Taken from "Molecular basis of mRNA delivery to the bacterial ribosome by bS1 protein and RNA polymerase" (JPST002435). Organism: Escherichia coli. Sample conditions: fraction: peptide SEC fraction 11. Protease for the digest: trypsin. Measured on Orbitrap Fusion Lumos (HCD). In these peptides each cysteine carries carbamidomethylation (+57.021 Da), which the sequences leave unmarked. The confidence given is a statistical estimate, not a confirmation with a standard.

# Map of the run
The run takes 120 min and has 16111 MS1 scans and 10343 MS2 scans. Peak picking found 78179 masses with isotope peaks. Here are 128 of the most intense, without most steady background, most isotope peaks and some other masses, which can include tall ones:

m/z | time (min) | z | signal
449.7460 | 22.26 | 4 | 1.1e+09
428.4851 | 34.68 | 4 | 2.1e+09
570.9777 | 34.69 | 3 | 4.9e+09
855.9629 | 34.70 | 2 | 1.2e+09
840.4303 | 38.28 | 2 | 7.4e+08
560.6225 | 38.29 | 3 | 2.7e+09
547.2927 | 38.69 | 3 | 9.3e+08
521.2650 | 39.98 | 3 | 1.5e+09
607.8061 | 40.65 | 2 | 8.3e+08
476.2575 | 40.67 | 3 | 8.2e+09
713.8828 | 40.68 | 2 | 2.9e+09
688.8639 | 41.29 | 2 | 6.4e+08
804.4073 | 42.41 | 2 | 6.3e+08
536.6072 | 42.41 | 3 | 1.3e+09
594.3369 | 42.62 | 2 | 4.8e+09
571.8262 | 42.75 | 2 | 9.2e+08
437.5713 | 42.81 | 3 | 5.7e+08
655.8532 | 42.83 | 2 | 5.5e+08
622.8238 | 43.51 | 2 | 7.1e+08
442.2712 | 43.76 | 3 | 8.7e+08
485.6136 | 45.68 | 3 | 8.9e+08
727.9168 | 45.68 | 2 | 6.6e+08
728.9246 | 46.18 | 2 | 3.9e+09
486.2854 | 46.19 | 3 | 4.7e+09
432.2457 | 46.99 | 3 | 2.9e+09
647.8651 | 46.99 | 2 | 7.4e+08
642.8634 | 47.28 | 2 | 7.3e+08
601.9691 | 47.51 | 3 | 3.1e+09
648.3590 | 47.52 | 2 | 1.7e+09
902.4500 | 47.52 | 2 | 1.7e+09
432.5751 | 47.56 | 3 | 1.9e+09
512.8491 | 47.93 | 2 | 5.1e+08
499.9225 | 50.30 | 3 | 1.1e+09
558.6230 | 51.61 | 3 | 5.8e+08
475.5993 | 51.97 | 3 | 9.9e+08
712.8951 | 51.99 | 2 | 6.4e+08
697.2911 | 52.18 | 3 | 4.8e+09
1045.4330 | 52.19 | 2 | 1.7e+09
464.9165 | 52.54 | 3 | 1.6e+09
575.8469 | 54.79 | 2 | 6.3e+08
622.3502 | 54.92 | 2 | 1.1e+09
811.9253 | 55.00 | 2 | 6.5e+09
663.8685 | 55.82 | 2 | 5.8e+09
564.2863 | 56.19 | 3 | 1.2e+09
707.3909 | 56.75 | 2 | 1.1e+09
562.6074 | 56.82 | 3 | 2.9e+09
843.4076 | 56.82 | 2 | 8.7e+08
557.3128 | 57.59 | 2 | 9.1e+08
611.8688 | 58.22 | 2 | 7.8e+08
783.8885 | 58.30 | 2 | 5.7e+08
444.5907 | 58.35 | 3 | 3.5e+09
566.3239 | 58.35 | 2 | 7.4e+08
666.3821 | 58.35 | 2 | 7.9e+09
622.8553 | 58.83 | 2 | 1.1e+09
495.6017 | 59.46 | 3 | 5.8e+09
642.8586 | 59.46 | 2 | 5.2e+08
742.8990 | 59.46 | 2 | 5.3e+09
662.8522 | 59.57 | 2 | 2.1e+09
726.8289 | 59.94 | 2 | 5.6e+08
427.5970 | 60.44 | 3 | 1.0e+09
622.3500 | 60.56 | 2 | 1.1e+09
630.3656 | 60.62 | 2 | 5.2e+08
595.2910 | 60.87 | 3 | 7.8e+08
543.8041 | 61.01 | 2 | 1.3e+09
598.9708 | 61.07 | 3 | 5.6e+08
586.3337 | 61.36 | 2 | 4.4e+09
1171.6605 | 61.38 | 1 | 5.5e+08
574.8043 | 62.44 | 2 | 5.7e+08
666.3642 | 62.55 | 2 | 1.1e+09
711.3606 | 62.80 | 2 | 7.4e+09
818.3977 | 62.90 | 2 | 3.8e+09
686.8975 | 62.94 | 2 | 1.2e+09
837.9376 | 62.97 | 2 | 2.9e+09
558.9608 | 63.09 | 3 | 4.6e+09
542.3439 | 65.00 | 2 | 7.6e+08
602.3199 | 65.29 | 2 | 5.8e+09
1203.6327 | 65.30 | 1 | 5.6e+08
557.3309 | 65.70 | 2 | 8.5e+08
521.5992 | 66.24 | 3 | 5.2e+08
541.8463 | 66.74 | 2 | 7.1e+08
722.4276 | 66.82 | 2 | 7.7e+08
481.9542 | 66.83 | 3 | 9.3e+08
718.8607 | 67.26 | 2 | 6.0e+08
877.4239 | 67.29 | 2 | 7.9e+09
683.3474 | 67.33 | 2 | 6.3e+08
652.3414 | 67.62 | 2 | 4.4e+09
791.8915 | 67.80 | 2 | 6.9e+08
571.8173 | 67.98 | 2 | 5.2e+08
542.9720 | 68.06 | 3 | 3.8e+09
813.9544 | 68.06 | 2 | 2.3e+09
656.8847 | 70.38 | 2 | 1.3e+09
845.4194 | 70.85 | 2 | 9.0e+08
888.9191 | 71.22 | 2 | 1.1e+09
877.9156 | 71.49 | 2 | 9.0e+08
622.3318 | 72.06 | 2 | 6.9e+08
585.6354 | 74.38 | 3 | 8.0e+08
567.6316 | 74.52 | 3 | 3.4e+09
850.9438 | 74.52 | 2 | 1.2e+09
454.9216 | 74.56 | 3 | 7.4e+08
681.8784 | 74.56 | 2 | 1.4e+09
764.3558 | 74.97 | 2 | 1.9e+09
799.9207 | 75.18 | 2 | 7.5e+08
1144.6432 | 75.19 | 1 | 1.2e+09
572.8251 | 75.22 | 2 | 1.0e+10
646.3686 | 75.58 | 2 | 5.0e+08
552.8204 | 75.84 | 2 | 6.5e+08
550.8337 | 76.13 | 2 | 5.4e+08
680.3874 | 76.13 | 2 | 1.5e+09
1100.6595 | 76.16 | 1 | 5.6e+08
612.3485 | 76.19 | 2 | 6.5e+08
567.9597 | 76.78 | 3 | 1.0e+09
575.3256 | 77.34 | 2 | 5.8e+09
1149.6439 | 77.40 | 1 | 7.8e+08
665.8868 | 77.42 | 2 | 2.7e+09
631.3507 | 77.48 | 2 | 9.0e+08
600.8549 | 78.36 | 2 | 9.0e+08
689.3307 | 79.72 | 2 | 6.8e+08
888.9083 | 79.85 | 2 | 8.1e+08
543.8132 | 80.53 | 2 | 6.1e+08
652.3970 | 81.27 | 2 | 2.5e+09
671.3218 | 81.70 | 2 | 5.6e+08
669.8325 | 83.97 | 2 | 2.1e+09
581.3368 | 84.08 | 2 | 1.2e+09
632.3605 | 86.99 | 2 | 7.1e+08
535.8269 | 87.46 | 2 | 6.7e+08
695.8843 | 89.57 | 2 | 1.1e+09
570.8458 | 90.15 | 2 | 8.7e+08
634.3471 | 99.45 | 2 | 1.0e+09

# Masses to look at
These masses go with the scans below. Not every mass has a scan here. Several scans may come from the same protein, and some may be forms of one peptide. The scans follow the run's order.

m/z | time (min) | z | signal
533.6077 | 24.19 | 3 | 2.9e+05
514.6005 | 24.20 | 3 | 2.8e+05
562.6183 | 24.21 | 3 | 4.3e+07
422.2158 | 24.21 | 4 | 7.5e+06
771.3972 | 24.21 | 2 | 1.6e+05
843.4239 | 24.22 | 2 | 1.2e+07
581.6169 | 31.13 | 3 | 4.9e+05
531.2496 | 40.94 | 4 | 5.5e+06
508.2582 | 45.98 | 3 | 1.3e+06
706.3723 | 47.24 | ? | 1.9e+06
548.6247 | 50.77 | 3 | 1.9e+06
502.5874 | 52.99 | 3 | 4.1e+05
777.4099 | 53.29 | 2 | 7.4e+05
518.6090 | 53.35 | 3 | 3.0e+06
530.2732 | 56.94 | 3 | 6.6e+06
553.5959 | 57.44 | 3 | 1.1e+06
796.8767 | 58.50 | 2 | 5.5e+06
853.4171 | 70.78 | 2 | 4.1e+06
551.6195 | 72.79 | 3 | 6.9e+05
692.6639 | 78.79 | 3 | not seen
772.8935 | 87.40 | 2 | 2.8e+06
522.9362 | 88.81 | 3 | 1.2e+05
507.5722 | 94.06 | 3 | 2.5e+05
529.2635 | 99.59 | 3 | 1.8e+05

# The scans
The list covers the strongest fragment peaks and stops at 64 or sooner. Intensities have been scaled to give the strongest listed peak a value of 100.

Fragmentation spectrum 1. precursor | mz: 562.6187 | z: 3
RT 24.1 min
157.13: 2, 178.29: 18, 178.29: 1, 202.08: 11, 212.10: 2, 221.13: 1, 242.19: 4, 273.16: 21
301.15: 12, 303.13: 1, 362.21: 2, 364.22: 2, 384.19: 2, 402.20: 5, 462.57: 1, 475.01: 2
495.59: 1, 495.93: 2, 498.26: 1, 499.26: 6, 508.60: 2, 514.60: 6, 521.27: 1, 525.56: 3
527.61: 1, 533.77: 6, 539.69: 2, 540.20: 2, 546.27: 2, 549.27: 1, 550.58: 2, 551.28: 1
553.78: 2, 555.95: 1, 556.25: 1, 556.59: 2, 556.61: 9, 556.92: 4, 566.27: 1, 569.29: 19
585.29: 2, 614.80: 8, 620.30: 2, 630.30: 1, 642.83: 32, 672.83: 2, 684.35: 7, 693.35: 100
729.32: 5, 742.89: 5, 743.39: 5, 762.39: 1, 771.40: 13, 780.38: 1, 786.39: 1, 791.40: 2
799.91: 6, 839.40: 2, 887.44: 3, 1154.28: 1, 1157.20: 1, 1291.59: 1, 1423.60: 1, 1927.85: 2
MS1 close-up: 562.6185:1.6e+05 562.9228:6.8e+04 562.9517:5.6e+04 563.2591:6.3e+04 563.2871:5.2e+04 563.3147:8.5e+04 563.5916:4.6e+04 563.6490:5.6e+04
Matched peaks: [(362.21, "y3 +SQK"), (499.26, "y4 +H"), (839.40, "y7 +PQD"), (498.26, "y8++ +R"), (533.77, "y9++ +A"), (569.29, "y10++ +A"), (642.83, "y11++ +F"), (693.35, "y12++ +T"), (742.89, "y13++ +V"), (495.59, "y13+++"), (771.40, "y14++ +G"), (514.60, "y14+++"), (799.91, "y15++ +G"), (202.08, "b3 +SGG"), (301.15, "b4 +V"), (402.20, "b5 +T"), (549.27, "b6 +F"), (620.30, "b7 +A"), (684.35, "y12-H2O++"), (762.39, "y14-H2O++"), (384.19, "b5-H2O"), (585.29, "b12-H2O++"), (273.16, "a4"), (521.27, "a6"), (556.61, "precursor-H2O+++"), (495.93, "y13+++ iso1"), (743.39, "y13++ iso1")]
Best match: SGGVTFAARPQDHSQK (confidence 99%)
Source protein: Large ribosomal subunit protein uL4 (rplD, P60725)

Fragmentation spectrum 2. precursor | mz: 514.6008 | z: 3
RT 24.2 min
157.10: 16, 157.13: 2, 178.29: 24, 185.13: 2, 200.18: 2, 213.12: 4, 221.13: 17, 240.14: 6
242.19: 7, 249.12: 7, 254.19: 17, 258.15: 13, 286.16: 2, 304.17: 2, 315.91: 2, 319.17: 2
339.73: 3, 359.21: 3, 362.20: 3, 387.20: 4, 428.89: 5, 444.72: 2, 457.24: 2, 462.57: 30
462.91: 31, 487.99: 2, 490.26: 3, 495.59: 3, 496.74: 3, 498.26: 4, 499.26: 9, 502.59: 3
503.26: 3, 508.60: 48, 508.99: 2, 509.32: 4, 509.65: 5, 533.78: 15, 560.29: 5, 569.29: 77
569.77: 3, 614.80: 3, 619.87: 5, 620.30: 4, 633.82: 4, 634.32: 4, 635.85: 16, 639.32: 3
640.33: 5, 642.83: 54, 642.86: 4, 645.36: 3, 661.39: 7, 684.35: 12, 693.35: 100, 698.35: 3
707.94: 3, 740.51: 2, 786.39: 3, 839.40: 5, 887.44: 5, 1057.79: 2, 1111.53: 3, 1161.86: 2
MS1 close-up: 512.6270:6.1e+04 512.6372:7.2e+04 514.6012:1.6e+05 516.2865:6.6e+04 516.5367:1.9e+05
Compared with scan 1, the neutral mass is about 144.05 Da lighter. The two peak together, so the shorter may have broken off the longer in the ion source. Shared peaks include scan 1's y4, y7, y8++, y9++, y10++, y11++, y12++ and y13+++. Shifted by that mass: that scan's b4 to 157.10 (b2 here), b5 to 258.15 (b3 here).
Matched peaks: [(362.20, "y3 +SQK"), (499.26, "y4 +H"), (839.40, "y7 +PQD"), (498.26, "y8++ +R"), (533.78, "y9++ +A"), (569.29, "y10++ +A"), (642.83, "y11++ +F"), (428.89, "y11+++"), (693.35, "y12++ +T"), (462.57, "y12+++"), (495.59, "y13+++ +V"), (157.10, "b2 +GV"), (258.15, "b3 +T"), (698.35, "b13++"), (560.29, "y10-H2O++"), (633.82, "y11-H2O++"), (684.35, "y12-H2O++"), (240.14, "b3-H2O"), (387.20, "b4-H2O"), (508.60, "precursor-H2O+++"), (221.13, "internal TF-CO"), (249.12, "internal TF"), (462.91, "y12+++ iso1"), (634.32, "y11-H2O++ iso1")]
Best match: GVTFAARPQDHSQK (confidence 99%)
Source protein: Large ribosomal subunit protein uL4 (rplD, P60725)

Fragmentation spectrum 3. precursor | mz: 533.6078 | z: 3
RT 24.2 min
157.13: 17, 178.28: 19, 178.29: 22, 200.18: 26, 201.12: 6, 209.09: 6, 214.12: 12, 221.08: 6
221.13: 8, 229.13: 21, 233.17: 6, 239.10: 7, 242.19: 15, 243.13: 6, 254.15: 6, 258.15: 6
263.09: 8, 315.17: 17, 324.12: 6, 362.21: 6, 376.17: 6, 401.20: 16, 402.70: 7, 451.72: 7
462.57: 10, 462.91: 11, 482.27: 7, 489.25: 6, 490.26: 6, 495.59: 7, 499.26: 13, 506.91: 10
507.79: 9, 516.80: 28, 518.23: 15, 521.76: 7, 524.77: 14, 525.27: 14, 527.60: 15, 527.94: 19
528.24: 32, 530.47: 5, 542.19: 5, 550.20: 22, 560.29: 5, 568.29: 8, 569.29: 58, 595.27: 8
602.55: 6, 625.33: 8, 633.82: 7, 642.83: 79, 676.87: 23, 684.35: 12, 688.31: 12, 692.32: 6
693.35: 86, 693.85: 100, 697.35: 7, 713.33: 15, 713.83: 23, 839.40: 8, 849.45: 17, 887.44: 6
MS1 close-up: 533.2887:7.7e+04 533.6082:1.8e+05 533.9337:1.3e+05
Relative to scan 2, the neutral mass is about 57.02 Da heavier. The two peak together, so the shorter may have broken off the longer in the ion source. Recurring here: scan 2's y3, y4, y7, y10++, y11++, y12++, y12+++ and y13+++. Shifted by that mass: scan 2's b2 to 214.12 (b3 here), b3 to 315.17 (b4 here).
Matched peaks: [(362.21, "y3 +SQK"), (499.26, "y4 +H"), (839.40, "y7 +PQD"), (569.29, "y10++ +AAR"), (642.83, "y11++ +F"), (693.35, "y12++ +T"), (462.57, "y12+++"), (495.59, "y13+++ +V"), (214.12, "b3 +GGV"), (315.17, "b4 +T"), (258.15, "y2-NH3"), (489.25, "y8-H2O++"), (524.77, "y9-H2O++"), (560.29, "y10-H2O++"), (633.82, "y11-H2O++"), (684.35, "y12-H2O++"), (527.60, "precursor-H2O+++"), (462.91, "y12+++ iso1"), (525.27, "y9-H2O++ iso1"), (527.94, "precursor-H2O+++ iso1"), (693.85, "y12++ iso1")]
Best match: GGVTFAARPQDHSQK (confidence 90%)
Source protein: Large ribosomal subunit protein uL4 (rplD, P60725)

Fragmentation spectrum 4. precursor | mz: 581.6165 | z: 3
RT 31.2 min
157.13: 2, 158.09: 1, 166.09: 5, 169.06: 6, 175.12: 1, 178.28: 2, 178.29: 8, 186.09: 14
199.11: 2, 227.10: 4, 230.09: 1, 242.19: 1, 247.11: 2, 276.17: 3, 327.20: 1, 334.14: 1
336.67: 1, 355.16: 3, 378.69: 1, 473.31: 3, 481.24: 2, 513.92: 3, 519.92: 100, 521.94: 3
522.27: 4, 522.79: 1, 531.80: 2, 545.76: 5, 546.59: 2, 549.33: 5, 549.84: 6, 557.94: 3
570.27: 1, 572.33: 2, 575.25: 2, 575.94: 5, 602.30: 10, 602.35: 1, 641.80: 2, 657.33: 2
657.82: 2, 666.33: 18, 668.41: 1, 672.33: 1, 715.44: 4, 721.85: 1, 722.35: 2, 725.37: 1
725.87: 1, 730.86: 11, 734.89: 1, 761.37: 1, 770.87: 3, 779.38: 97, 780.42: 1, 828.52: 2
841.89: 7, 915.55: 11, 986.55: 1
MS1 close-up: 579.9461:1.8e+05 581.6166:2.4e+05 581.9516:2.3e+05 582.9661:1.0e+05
Matched peaks: [(175.12, "y1 +R"), (276.17, "y2 +T"), (481.24, "y7++"), (545.76, "y8++ +E"), (602.30, "y9++ +L"), (666.33, "y10++ +Q"), (730.86, "y11++ +E"), (779.38, "y12++ +P"), (519.92, "y12+++"), (557.94, "y13+++ +N"), (186.09, "b2 +AN"), (657.33, "y10-H2O++"), (657.82, "y10-NH3++"), (721.85, "y11-H2O++"), (770.87, "y12-NH3++"), (169.06, "b2-NH3"), (158.09, "a2"), (575.94, "precursor-NH3+++"), (199.11, "internal PE-CO"), (227.10, "internal PE"), (355.16, "internal PEQ"), (722.35, "y11-H2O++ iso1")]
Best match: ANPEQLEE(me)QREETR (confidence 25%) or ANPEQLEEQRE(me)ETR (confidence 25%) or ANPEQLEEQREE(me)TR (confidence 25%) or ANPEQLEEQR(me)EETR (confidence 10%)
Localization is not certain.
Source protein: Regulator of ribonuclease activity B (rraB, P0AF91)

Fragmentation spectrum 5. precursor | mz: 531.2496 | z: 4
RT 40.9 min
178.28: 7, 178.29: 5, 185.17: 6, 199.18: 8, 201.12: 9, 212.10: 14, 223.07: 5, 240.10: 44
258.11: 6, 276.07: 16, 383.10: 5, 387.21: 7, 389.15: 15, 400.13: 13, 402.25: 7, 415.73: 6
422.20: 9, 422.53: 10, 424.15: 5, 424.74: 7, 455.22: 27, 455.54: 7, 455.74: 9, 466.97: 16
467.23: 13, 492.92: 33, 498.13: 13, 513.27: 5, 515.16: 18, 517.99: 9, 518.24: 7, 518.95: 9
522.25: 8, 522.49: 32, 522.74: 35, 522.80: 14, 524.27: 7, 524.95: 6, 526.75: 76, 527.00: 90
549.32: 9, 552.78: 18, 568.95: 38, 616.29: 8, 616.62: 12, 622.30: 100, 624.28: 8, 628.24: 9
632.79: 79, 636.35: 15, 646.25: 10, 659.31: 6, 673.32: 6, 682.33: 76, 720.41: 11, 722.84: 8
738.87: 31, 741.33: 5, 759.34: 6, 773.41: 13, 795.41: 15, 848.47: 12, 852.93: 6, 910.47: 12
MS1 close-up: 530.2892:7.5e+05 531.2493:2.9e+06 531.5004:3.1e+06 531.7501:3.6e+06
Matched peaks: [(402.25, "y3 +INR"), (549.32, "y4 +F"), (636.35, "y5 +S"), (773.41, "y6 +H"), (387.21, "y6++"), (910.47, "y7 +H"), (455.74, "y7++"), (524.27, "y8++ +H"), (552.78, "y9++ +G"), (632.79, "y10++ +C"), (422.20, "y10+++"), (682.33, "y11++ +V"), (455.22, "y11+++"), (738.87, "y12++ +L"), (492.92, "y12+++"), (795.41, "y13++ +L"), (852.93, "y14++ +D"), (568.95, "y14+++"), (622.30, "y15+++ +C"), (466.97, "y15++++"), (258.11, "b2 +EQ"), (646.25, "b5 +CDL"), (759.34, "b6 +L"), (624.28, "y10-NH3++"), (673.32, "y11-H2O++"), (240.10, "b2-H2O"), (400.13, "b3-H2O"), (515.16, "b4-H2O"), (628.24, "b5-H2O"), (741.33, "b6-H2O"), (526.75, "precursor-H2O++++"), (527.00, "precursor-NH3++++"), (276.07, "internal CD"), (389.15, "internal CDL"), (422.53, "y10+++ iso1"), (467.23, "y15++++ iso1")]
Best match: EQCDLLVCGHHHSFINR (confidence 99%)
Source protein: Universal stress protein D (uspD, P67090)

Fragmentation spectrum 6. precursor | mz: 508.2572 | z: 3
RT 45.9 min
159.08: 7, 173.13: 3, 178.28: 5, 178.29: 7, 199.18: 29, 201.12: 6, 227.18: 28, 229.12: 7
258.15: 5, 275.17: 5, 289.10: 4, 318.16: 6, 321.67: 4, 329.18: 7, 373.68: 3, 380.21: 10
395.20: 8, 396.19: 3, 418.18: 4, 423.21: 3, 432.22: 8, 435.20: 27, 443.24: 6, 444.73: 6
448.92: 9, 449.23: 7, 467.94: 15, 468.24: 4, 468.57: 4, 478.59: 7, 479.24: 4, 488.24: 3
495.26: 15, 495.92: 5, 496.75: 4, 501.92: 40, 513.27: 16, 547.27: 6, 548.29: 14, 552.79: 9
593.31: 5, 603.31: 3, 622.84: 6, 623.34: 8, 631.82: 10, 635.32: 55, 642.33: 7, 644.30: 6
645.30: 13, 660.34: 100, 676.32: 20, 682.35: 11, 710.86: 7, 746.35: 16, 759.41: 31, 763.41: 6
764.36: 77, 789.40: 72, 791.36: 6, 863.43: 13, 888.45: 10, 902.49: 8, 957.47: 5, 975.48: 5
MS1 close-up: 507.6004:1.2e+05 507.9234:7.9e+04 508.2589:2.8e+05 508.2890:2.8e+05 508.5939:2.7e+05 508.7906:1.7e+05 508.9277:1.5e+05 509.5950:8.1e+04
Matched peaks: [(275.17, "y2 +QK"), (435.20, "y3 +C"), (548.29, "y4 +L"), (635.32, "y5 +S"), (318.16, "y5++"), (764.36, "y6 +E"), (863.43, "y7 +V"), (432.22, "y7++"), (329.18, "b3 +KAE"), (513.27, "b5 +PS"), (660.34, "b6 +F"), (759.41, "b7 +V"), (380.21, "b7++"), (888.45, "b8 +E"), (444.73, "b8++"), (975.48, "b9 +S"), (488.24, "b9++"), (258.15, "y2-NH3"), (418.18, "y3-NH3"), (746.35, "y6-H2O"), (373.68, "y6-H2O++"), (423.21, "y7-H2O++"), (496.75, "y8-H2O++"), (495.26, "b5-H2O"), (642.33, "b6-H2O"), (321.67, "b6-H2O++"), (957.47, "b9-H2O"), (479.24, "b9-H2O++"), (173.13, "internal SL-CO"), (201.12, "internal SL"), (229.12, "internal VE"), (289.10, "internal CQ")]
Best match: KAEPSFVESLCQK (confidence 99%)
Source protein: Type IV methyl-directed restriction enzyme EcoKMcrB subunit (mcrB, P15005)

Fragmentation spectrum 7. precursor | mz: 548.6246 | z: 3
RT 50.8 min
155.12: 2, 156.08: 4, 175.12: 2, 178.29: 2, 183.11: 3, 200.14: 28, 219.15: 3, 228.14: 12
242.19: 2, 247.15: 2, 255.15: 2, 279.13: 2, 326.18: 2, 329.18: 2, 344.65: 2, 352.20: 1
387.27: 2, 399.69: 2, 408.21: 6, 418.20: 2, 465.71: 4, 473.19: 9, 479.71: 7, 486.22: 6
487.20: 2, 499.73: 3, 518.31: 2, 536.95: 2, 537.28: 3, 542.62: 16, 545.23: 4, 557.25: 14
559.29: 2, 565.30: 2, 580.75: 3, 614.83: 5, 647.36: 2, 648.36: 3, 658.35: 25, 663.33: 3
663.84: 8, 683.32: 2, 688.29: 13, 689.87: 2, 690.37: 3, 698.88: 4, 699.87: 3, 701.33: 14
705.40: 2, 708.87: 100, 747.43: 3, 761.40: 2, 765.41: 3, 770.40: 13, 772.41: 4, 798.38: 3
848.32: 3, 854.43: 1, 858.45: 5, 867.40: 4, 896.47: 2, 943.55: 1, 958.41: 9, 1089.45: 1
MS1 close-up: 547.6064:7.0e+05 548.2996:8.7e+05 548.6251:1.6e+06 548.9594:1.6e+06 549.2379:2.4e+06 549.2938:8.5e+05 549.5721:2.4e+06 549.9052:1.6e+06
Matched peaks: [(175.12, "y1 +R"), (387.27, "y3 +LV"), (518.31, "y4 +M"), (647.36, "y5 +E"), (761.40, "y6 +N"), (858.45, "y7 +P"), (565.30, "y9++ +RD"), (614.83, "y10++ +V"), (658.35, "y11++ +S"), (708.87, "y12++ +T"), (765.41, "y13++ +L"), (228.14, "b2 +NL"), (329.18, "b3 +T"), (699.87, "y12-H2O++"), (200.14, "a2"), (542.62, "precursor-H2O+++")]
Best match: NLTSVRDPNEMLVR (confidence 99%)
Source protein: Ribosomal RNA small subunit methyltransferase G (rsmG, P0A6U7)

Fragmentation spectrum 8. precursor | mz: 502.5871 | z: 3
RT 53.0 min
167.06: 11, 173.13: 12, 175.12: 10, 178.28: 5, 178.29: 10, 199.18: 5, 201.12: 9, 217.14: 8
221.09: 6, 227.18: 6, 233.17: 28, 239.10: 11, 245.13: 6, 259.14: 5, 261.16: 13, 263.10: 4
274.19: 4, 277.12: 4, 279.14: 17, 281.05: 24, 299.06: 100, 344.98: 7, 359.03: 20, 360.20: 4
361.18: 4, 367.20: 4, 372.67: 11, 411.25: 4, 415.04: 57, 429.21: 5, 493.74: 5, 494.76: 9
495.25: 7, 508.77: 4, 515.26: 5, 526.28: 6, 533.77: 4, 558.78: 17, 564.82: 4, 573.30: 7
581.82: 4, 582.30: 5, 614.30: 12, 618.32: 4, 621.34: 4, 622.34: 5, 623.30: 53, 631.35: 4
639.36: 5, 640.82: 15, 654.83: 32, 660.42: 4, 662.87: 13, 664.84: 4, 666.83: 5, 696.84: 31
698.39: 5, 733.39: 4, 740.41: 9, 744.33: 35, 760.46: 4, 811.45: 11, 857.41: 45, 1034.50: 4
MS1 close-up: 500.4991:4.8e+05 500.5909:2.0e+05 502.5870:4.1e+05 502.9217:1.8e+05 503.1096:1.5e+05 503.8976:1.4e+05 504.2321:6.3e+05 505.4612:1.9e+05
Matched peaks: [(175.12, "y1 +R"), (274.19, "y2 +V"), (411.25, "y3 +H"), (526.28, "y4 +D"), (639.36, "y5 +L"), (740.41, "y6 +T"), (811.45, "y7 +A"), (515.26, "y9++ +AM(ox)"), (558.78, "y10++ +S"), (623.30, "y11++ +E"), (696.84, "y12++ +F"), (261.16, "b2 +IF"), (622.34, "y5-NH3"), (614.30, "y11-H2O++"), (664.84, "y12-CH4SO++"), (233.17, "a2")]
Best match: IFESAM(ox)ATLDHVR (confidence 99%)
Source protein: HTH-type transcriptional regulator HexR (hexR, P46118)

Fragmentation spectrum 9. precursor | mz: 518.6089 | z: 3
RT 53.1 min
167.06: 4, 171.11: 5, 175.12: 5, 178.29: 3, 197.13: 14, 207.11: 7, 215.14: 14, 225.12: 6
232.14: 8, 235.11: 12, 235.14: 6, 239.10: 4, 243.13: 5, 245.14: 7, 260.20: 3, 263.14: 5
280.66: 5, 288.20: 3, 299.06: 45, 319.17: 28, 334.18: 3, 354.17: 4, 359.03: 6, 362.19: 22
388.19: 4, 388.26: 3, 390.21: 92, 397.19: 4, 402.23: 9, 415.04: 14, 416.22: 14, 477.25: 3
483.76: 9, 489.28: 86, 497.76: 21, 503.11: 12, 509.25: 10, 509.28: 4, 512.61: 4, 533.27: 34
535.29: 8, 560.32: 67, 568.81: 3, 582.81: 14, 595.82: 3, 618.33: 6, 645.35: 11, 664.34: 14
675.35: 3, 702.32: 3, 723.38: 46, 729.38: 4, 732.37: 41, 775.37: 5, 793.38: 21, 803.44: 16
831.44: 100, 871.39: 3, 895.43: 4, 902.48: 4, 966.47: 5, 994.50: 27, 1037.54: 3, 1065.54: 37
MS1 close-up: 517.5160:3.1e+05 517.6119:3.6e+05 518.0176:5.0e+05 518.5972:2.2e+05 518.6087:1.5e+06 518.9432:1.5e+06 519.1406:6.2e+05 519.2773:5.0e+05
Matched peaks: [(175.12, "y1 +R"), (232.14, "y2 +G"), (319.17, "y3 +S"), (390.21, "y4 +A"), (489.28, "y5 +V"), (245.14, "y5++"), (560.32, "y6 +A"), (280.66, "y6++"), (723.38, "y7 +Y"), (362.19, "y7++"), (675.35, "b5"), (732.37, "b6 +G"), (831.44, "b7 +V"), (416.22, "b7++"), (994.50, "b8 +Y"), (497.76, "b8++"), (1065.54, "b9 +A"), (533.27, "b9++"), (582.81, "b10++ +V"), (618.33, "b11++ +A"), (803.44, "a7"), (1037.54, "a9"), (512.61, "precursor-H2O+++"), (171.11, "internal AV"), (207.11, "internal YA-CO"), (235.11, "internal YA"), (235.14, "internal VY-CO"), (263.14, "internal VY"), (334.18, "internal VYA")]
Best match: LREEFGVYAVASGR (confidence 99%)
Source protein: Aspartate aminotransferase (aspC, P00509)

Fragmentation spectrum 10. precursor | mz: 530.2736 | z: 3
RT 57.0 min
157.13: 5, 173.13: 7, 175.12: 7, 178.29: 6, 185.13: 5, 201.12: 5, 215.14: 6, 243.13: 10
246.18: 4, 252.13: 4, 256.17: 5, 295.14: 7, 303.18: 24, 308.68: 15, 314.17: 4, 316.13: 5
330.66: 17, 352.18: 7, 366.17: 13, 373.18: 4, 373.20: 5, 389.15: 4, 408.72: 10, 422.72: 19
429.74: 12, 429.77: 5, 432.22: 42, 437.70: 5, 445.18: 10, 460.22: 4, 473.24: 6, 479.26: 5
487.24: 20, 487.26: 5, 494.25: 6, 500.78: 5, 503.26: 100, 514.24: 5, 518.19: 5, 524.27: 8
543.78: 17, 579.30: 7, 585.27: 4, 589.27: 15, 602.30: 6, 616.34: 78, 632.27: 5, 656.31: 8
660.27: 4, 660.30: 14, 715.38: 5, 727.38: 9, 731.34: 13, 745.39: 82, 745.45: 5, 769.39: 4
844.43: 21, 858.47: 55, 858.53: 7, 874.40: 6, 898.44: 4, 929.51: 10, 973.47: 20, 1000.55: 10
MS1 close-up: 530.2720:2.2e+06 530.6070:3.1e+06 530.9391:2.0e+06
Matched peaks: none made
Best match: unidentified

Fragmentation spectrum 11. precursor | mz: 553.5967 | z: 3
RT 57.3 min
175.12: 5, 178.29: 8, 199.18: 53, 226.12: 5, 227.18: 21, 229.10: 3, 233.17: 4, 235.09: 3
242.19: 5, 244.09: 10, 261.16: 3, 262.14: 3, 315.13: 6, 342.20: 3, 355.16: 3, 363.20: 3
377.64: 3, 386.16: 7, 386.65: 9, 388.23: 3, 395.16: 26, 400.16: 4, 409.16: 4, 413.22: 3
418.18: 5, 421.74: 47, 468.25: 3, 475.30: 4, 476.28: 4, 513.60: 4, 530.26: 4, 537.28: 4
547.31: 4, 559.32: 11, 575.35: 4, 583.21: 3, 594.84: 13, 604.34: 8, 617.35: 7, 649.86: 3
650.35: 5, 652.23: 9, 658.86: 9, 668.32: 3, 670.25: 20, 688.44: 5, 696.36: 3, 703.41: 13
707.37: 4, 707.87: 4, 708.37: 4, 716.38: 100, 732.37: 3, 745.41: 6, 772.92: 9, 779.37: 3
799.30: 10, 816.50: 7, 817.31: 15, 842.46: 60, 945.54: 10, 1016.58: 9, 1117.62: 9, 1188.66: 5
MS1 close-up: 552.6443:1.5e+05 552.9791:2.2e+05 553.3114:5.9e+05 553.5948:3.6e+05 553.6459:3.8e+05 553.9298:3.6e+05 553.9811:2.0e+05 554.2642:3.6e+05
Matched peaks: [(175.12, "y1 +R"), (537.28, "y5"), (668.32, "y6 +M"), (386.16, "b3 +(pyro)-QHH")]
Best match: (pyro)-QHHYETIVMGASFR (confidence 90%)
Source protein: Transaldolase A (talA, P0A869)
Another precursor seems to contribute: LIDQATAEIVETAKR (3+), giving b2 227.18, b3 342.20, y4 475.30, y5 604.34, y6 703.41, y7 816.50, y8 945.54, y9 1016.58, y10 1117.62, y11 1188.66

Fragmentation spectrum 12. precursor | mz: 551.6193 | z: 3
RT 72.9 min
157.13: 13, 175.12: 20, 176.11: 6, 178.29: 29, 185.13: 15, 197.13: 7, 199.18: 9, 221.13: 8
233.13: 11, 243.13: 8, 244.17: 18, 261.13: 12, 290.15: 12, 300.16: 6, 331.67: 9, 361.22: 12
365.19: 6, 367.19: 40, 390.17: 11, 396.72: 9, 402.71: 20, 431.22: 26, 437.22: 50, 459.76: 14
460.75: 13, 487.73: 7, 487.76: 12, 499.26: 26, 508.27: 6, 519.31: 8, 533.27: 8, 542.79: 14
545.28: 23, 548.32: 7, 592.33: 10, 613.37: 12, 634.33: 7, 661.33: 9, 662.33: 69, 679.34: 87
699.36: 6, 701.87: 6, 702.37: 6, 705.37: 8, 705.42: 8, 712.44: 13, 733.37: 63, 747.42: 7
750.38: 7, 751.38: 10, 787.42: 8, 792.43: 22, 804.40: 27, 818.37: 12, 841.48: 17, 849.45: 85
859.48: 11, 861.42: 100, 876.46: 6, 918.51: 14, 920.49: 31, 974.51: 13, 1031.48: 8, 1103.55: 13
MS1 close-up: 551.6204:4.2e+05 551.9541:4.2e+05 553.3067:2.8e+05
Matched peaks: [(175.12, "y1 +R"), (290.15, "y2 +D"), (437.22, "y3 +F"), (679.34, "y5 +EL"), (792.43, "y6 +L"), (396.72, "y6++"), (849.45, "y7 +G"), (920.49, "y8 +A"), (460.75, "y8++"), (499.26, "b5"), (662.33, "b6 +Y"), (331.67, "b6++"), (733.37, "b7 +A"), (367.19, "b7++"), (804.40, "b8 +A"), (402.71, "b8++"), (861.42, "b9 +G"), (431.22, "b9++"), (974.51, "b10 +L"), (487.76, "b10++"), (1103.55, "b11 +E"), (533.27, "y4-NH3"), (661.33, "y5-H2O"), (634.33, "a6"), (705.37, "a7"), (243.13, "internal LE"), (300.16, "internal GLE")]
Best match: RDVAGYAAGLELFDR (confidence 99%)
Source protein: Phosphopentomutase (deoB, P0A6K8)

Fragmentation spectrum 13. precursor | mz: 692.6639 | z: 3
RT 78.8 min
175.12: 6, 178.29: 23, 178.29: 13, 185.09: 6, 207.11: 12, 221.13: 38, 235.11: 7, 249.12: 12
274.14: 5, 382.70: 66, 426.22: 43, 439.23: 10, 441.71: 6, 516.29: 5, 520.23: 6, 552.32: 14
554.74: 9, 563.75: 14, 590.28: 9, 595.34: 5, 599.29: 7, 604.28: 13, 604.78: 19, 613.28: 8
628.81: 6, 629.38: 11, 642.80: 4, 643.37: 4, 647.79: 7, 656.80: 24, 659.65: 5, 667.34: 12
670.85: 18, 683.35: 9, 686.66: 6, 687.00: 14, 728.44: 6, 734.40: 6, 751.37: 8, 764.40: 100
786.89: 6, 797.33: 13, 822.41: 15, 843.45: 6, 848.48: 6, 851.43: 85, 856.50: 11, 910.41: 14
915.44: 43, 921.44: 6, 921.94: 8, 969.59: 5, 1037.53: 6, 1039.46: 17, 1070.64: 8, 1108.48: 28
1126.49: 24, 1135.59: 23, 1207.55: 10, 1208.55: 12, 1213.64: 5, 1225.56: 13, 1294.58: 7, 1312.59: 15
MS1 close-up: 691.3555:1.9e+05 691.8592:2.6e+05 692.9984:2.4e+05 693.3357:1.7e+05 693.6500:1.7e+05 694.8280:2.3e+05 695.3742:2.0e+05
Matched peaks: [(175.12, "y1 +R"), (439.23, "y3 +YT"), (552.32, "y4 +I"), (667.34, "y5 +D"), (764.40, "y6 +P"), (382.70, "y6++"), (851.43, "y7 +S"), (426.22, "y7++"), (1037.53, "y9 +SV"), (921.44, "y15++"), (235.11, "b2 +AY"), (797.33, "b6"), (910.41, "b7 +I"), (1039.46, "b8 +E"), (520.23, "b8++"), (1126.49, "b9 +S"), (563.75, "b9++"), (1225.56, "b10 +V"), (613.28, "b10++"), (1312.59, "b11 +S"), (656.80, "b11++"), (1108.48, "b9-H2O"), (554.74, "b9-H2O++"), (1207.55, "b10-H2O"), (604.28, "b10-H2O++"), (1294.58, "b11-H2O"), (647.79, "b11-H2O++"), (207.11, "a2"), (686.66, "precursor-H2O+++"), (687.00, "precursor-NH3+++"), (185.09, "internal SP"), (274.14, "internal SVS"), (590.28, "internal PDIYT"), (604.78, "b10-H2O++ iso1"), (921.94, "y15++ iso1"), (1208.55, "b10-H2O iso1")]
Best match: AYYDHFIESVSPDIYTR (confidence 99%)
Source protein: L-serine dehydratase 1 (sdaA, P16095)

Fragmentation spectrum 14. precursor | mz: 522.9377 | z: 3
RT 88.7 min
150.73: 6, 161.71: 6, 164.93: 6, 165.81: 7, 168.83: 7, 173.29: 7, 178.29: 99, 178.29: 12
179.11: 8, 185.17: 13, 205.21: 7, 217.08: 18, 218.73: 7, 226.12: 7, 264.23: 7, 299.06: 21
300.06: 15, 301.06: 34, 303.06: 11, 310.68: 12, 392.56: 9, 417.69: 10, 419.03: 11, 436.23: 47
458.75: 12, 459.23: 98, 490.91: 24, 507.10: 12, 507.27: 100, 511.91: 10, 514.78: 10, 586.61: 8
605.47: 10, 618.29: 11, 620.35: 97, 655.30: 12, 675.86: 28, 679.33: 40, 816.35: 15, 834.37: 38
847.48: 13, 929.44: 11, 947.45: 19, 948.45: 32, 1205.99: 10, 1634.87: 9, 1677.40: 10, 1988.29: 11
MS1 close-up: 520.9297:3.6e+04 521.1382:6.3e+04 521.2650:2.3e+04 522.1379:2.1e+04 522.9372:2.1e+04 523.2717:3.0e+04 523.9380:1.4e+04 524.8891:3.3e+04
Matched peaks: [(436.23, "y3 +FNR"), (507.27, "y4 +A"), (620.35, "y5 +I"), (310.68, "y5++"), (847.48, "y8 +GGI"), (675.86, "y13++"), (217.08, "b2 +TD"), (834.37, "b9"), (947.45, "b10 +I"), (816.35, "b9-H2O"), (929.44, "b10-H2O")]
Best match: TDPTSAFGGIIAFNR (confidence 90%)
Source protein: Bifunctional purine biosynthesis protein PurH (purH, Q8X611)

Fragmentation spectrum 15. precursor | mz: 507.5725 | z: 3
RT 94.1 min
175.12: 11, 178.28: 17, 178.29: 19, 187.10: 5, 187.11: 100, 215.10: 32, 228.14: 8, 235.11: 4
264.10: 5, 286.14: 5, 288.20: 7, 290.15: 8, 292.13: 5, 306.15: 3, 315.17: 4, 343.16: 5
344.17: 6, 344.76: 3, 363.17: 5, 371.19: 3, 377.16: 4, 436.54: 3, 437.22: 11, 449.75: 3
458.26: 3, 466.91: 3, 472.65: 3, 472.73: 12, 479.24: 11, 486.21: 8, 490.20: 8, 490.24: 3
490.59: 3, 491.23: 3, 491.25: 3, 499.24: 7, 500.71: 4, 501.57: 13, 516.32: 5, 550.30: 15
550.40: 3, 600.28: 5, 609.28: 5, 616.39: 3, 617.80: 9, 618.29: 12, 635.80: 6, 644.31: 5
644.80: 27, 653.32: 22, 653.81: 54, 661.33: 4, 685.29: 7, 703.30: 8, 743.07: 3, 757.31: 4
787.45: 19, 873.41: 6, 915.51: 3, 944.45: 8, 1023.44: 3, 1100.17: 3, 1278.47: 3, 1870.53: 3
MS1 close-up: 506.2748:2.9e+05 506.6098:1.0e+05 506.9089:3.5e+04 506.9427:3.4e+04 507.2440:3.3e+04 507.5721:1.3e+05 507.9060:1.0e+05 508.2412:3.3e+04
Relative to scan 12, the neutral mass is about 132.14 Da lighter. Shared peaks include that scan's y1, y2 and y3.
Matched peaks: [(175.12, "y1 +R"), (290.15, "y2 +D"), (437.22, "y3 +F"), (550.30, "y4 +L"), (703.30, "y5 +E(al)"), (873.41, "y7 +GL"), (944.45, "y8 +A"), (472.73, "y8++"), (618.29, "y11++ +GYA"), (653.81, "y12++ +A"), (215.10, "b2 +DV"), (286.14, "b3 +A"), (343.16, "b4 +G"), (685.29, "y5-H2O"), (499.24, "y9-H2O++"), (609.28, "y11-H2O++"), (644.80, "y12-H2O++"), (187.11, "a2"), (315.17, "a4"), (501.57, "precursor-H2O+++"), (228.14, "internal VAG"), (235.11, "internal YA"), (292.13, "internal AGY"), (306.15, "internal YAA"), (363.17, "internal AGYA")]
Best match: DVAGYAAGLELFDR plus an aluminium ion in place of three protons (+23.958 Da), site not determined (confidence 90%)
Source protein: Phosphopentomutase (deoB, P0A6K8)

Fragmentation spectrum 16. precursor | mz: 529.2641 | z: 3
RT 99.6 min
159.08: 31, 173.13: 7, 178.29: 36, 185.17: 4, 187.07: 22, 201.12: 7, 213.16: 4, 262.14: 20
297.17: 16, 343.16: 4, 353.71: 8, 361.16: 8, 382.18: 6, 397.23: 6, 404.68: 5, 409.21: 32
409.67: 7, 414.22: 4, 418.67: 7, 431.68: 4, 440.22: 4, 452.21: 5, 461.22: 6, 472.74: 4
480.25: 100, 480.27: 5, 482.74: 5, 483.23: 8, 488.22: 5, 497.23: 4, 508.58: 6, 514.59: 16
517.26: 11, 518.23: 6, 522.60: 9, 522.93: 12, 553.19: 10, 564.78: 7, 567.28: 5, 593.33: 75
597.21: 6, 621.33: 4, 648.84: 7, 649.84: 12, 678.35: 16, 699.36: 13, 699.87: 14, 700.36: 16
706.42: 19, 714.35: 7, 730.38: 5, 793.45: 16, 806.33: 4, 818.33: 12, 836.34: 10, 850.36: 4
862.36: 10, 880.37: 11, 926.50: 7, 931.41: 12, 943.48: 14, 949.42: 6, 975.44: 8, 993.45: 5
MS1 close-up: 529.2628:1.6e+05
Matched peaks: [(262.14, "y2 +DK"), (409.21, "y3 +F"), (480.25, "y4 +A"), (593.33, "y5 +I"), (297.17, "y5++"), (706.42, "y6 +L"), (353.71, "y6++"), (793.45, "y7 +S"), (397.23, "y7++"), (564.78, "y10++ +D(al)PV"), (621.33, "y11++ +I"), (649.84, "y12++ +G"), (700.36, "y13++ +T"), (187.07, "b2 +DA"), (597.21, "b6"), (880.37, "b9 +PVS"), (993.45, "b10 +L"), (440.22, "b5-H2O"), (862.36, "b9-H2O"), (975.44, "b10-H2O"), (159.08, "a2"), (173.13, "internal SL-CO"), (201.12, "internal SL")]
Best match: DATGIDPVSLIAFDK and an aluminium ion in place of three protons (+23.958 Da), position not fixed by the fragments (confidence 90%)
Source protein: Large ribosomal subunit protein uL4 (rplD, P60725)

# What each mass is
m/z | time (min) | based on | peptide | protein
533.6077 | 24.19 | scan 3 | GGVTFAARPQDHSQK | rplD
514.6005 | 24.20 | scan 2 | GVTFAARPQDHSQK | rplD
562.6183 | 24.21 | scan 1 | SGGVTFAARPQDHSQK | rplD
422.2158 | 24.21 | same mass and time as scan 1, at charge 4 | SGGVTFAARPQDHSQK | rplD
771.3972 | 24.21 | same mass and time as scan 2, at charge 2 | GVTFAARPQDHSQK | rplD
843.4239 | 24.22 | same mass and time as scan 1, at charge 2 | SGGVTFAARPQDHSQK | rplD
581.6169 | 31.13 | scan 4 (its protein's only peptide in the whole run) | ANPEQLEE(me)QREETR (site uncertain) | rraB (rests on one peptide)
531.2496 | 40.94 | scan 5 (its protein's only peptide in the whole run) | EQCDLLVCGHHHSFINR | uspD (rests on one peptide)
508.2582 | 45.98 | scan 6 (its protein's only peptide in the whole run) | KAEPSFVESLCQK | mcrB (rests on one peptide)
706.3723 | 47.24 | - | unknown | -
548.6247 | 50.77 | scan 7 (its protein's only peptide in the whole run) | NLTSVRDPNEMLVR | rsmG (rests on one peptide)
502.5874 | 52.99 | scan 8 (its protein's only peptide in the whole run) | IFESAM(ox)ATLDHVR | hexR (rests on one peptide)
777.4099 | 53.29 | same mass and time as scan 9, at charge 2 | LREEFGVYAVASGR | aspC
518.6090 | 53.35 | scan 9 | LREEFGVYAVASGR | aspC
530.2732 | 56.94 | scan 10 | unknown | -
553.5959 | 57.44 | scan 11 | (pyro)-QHHYETIVMGASFR | talA
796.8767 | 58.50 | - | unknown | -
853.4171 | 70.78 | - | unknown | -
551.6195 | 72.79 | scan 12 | RDVAGYAAGLELFDR | deoB
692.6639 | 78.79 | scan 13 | AYYDHFIESVSPDIYTR | sdaA
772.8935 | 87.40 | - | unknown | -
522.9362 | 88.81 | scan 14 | TDPTSAFGGIIAFNR | purH
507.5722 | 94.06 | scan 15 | DVAGYAAGLELFDR + an aluminium ion in place of three protons (+23.958 Da) (site open) | deoB
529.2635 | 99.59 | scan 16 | DATGIDPVSLIAFDK plus an aluminium ion in place of three protons (+23.958 Da), site not determined | rplD

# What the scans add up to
- Scans 1, 2, 3 and 16: 4 peptides of Large ribosomal subunit protein uL4 (rplD, P60725). These scans cover residues 80-95 and 171-185 of its 201 residues.
- Scans 12 and 15: 2 peptides of Phosphopentomutase (deoB, P0A6K8). These scans cover residues 313-327 of its 407 residues.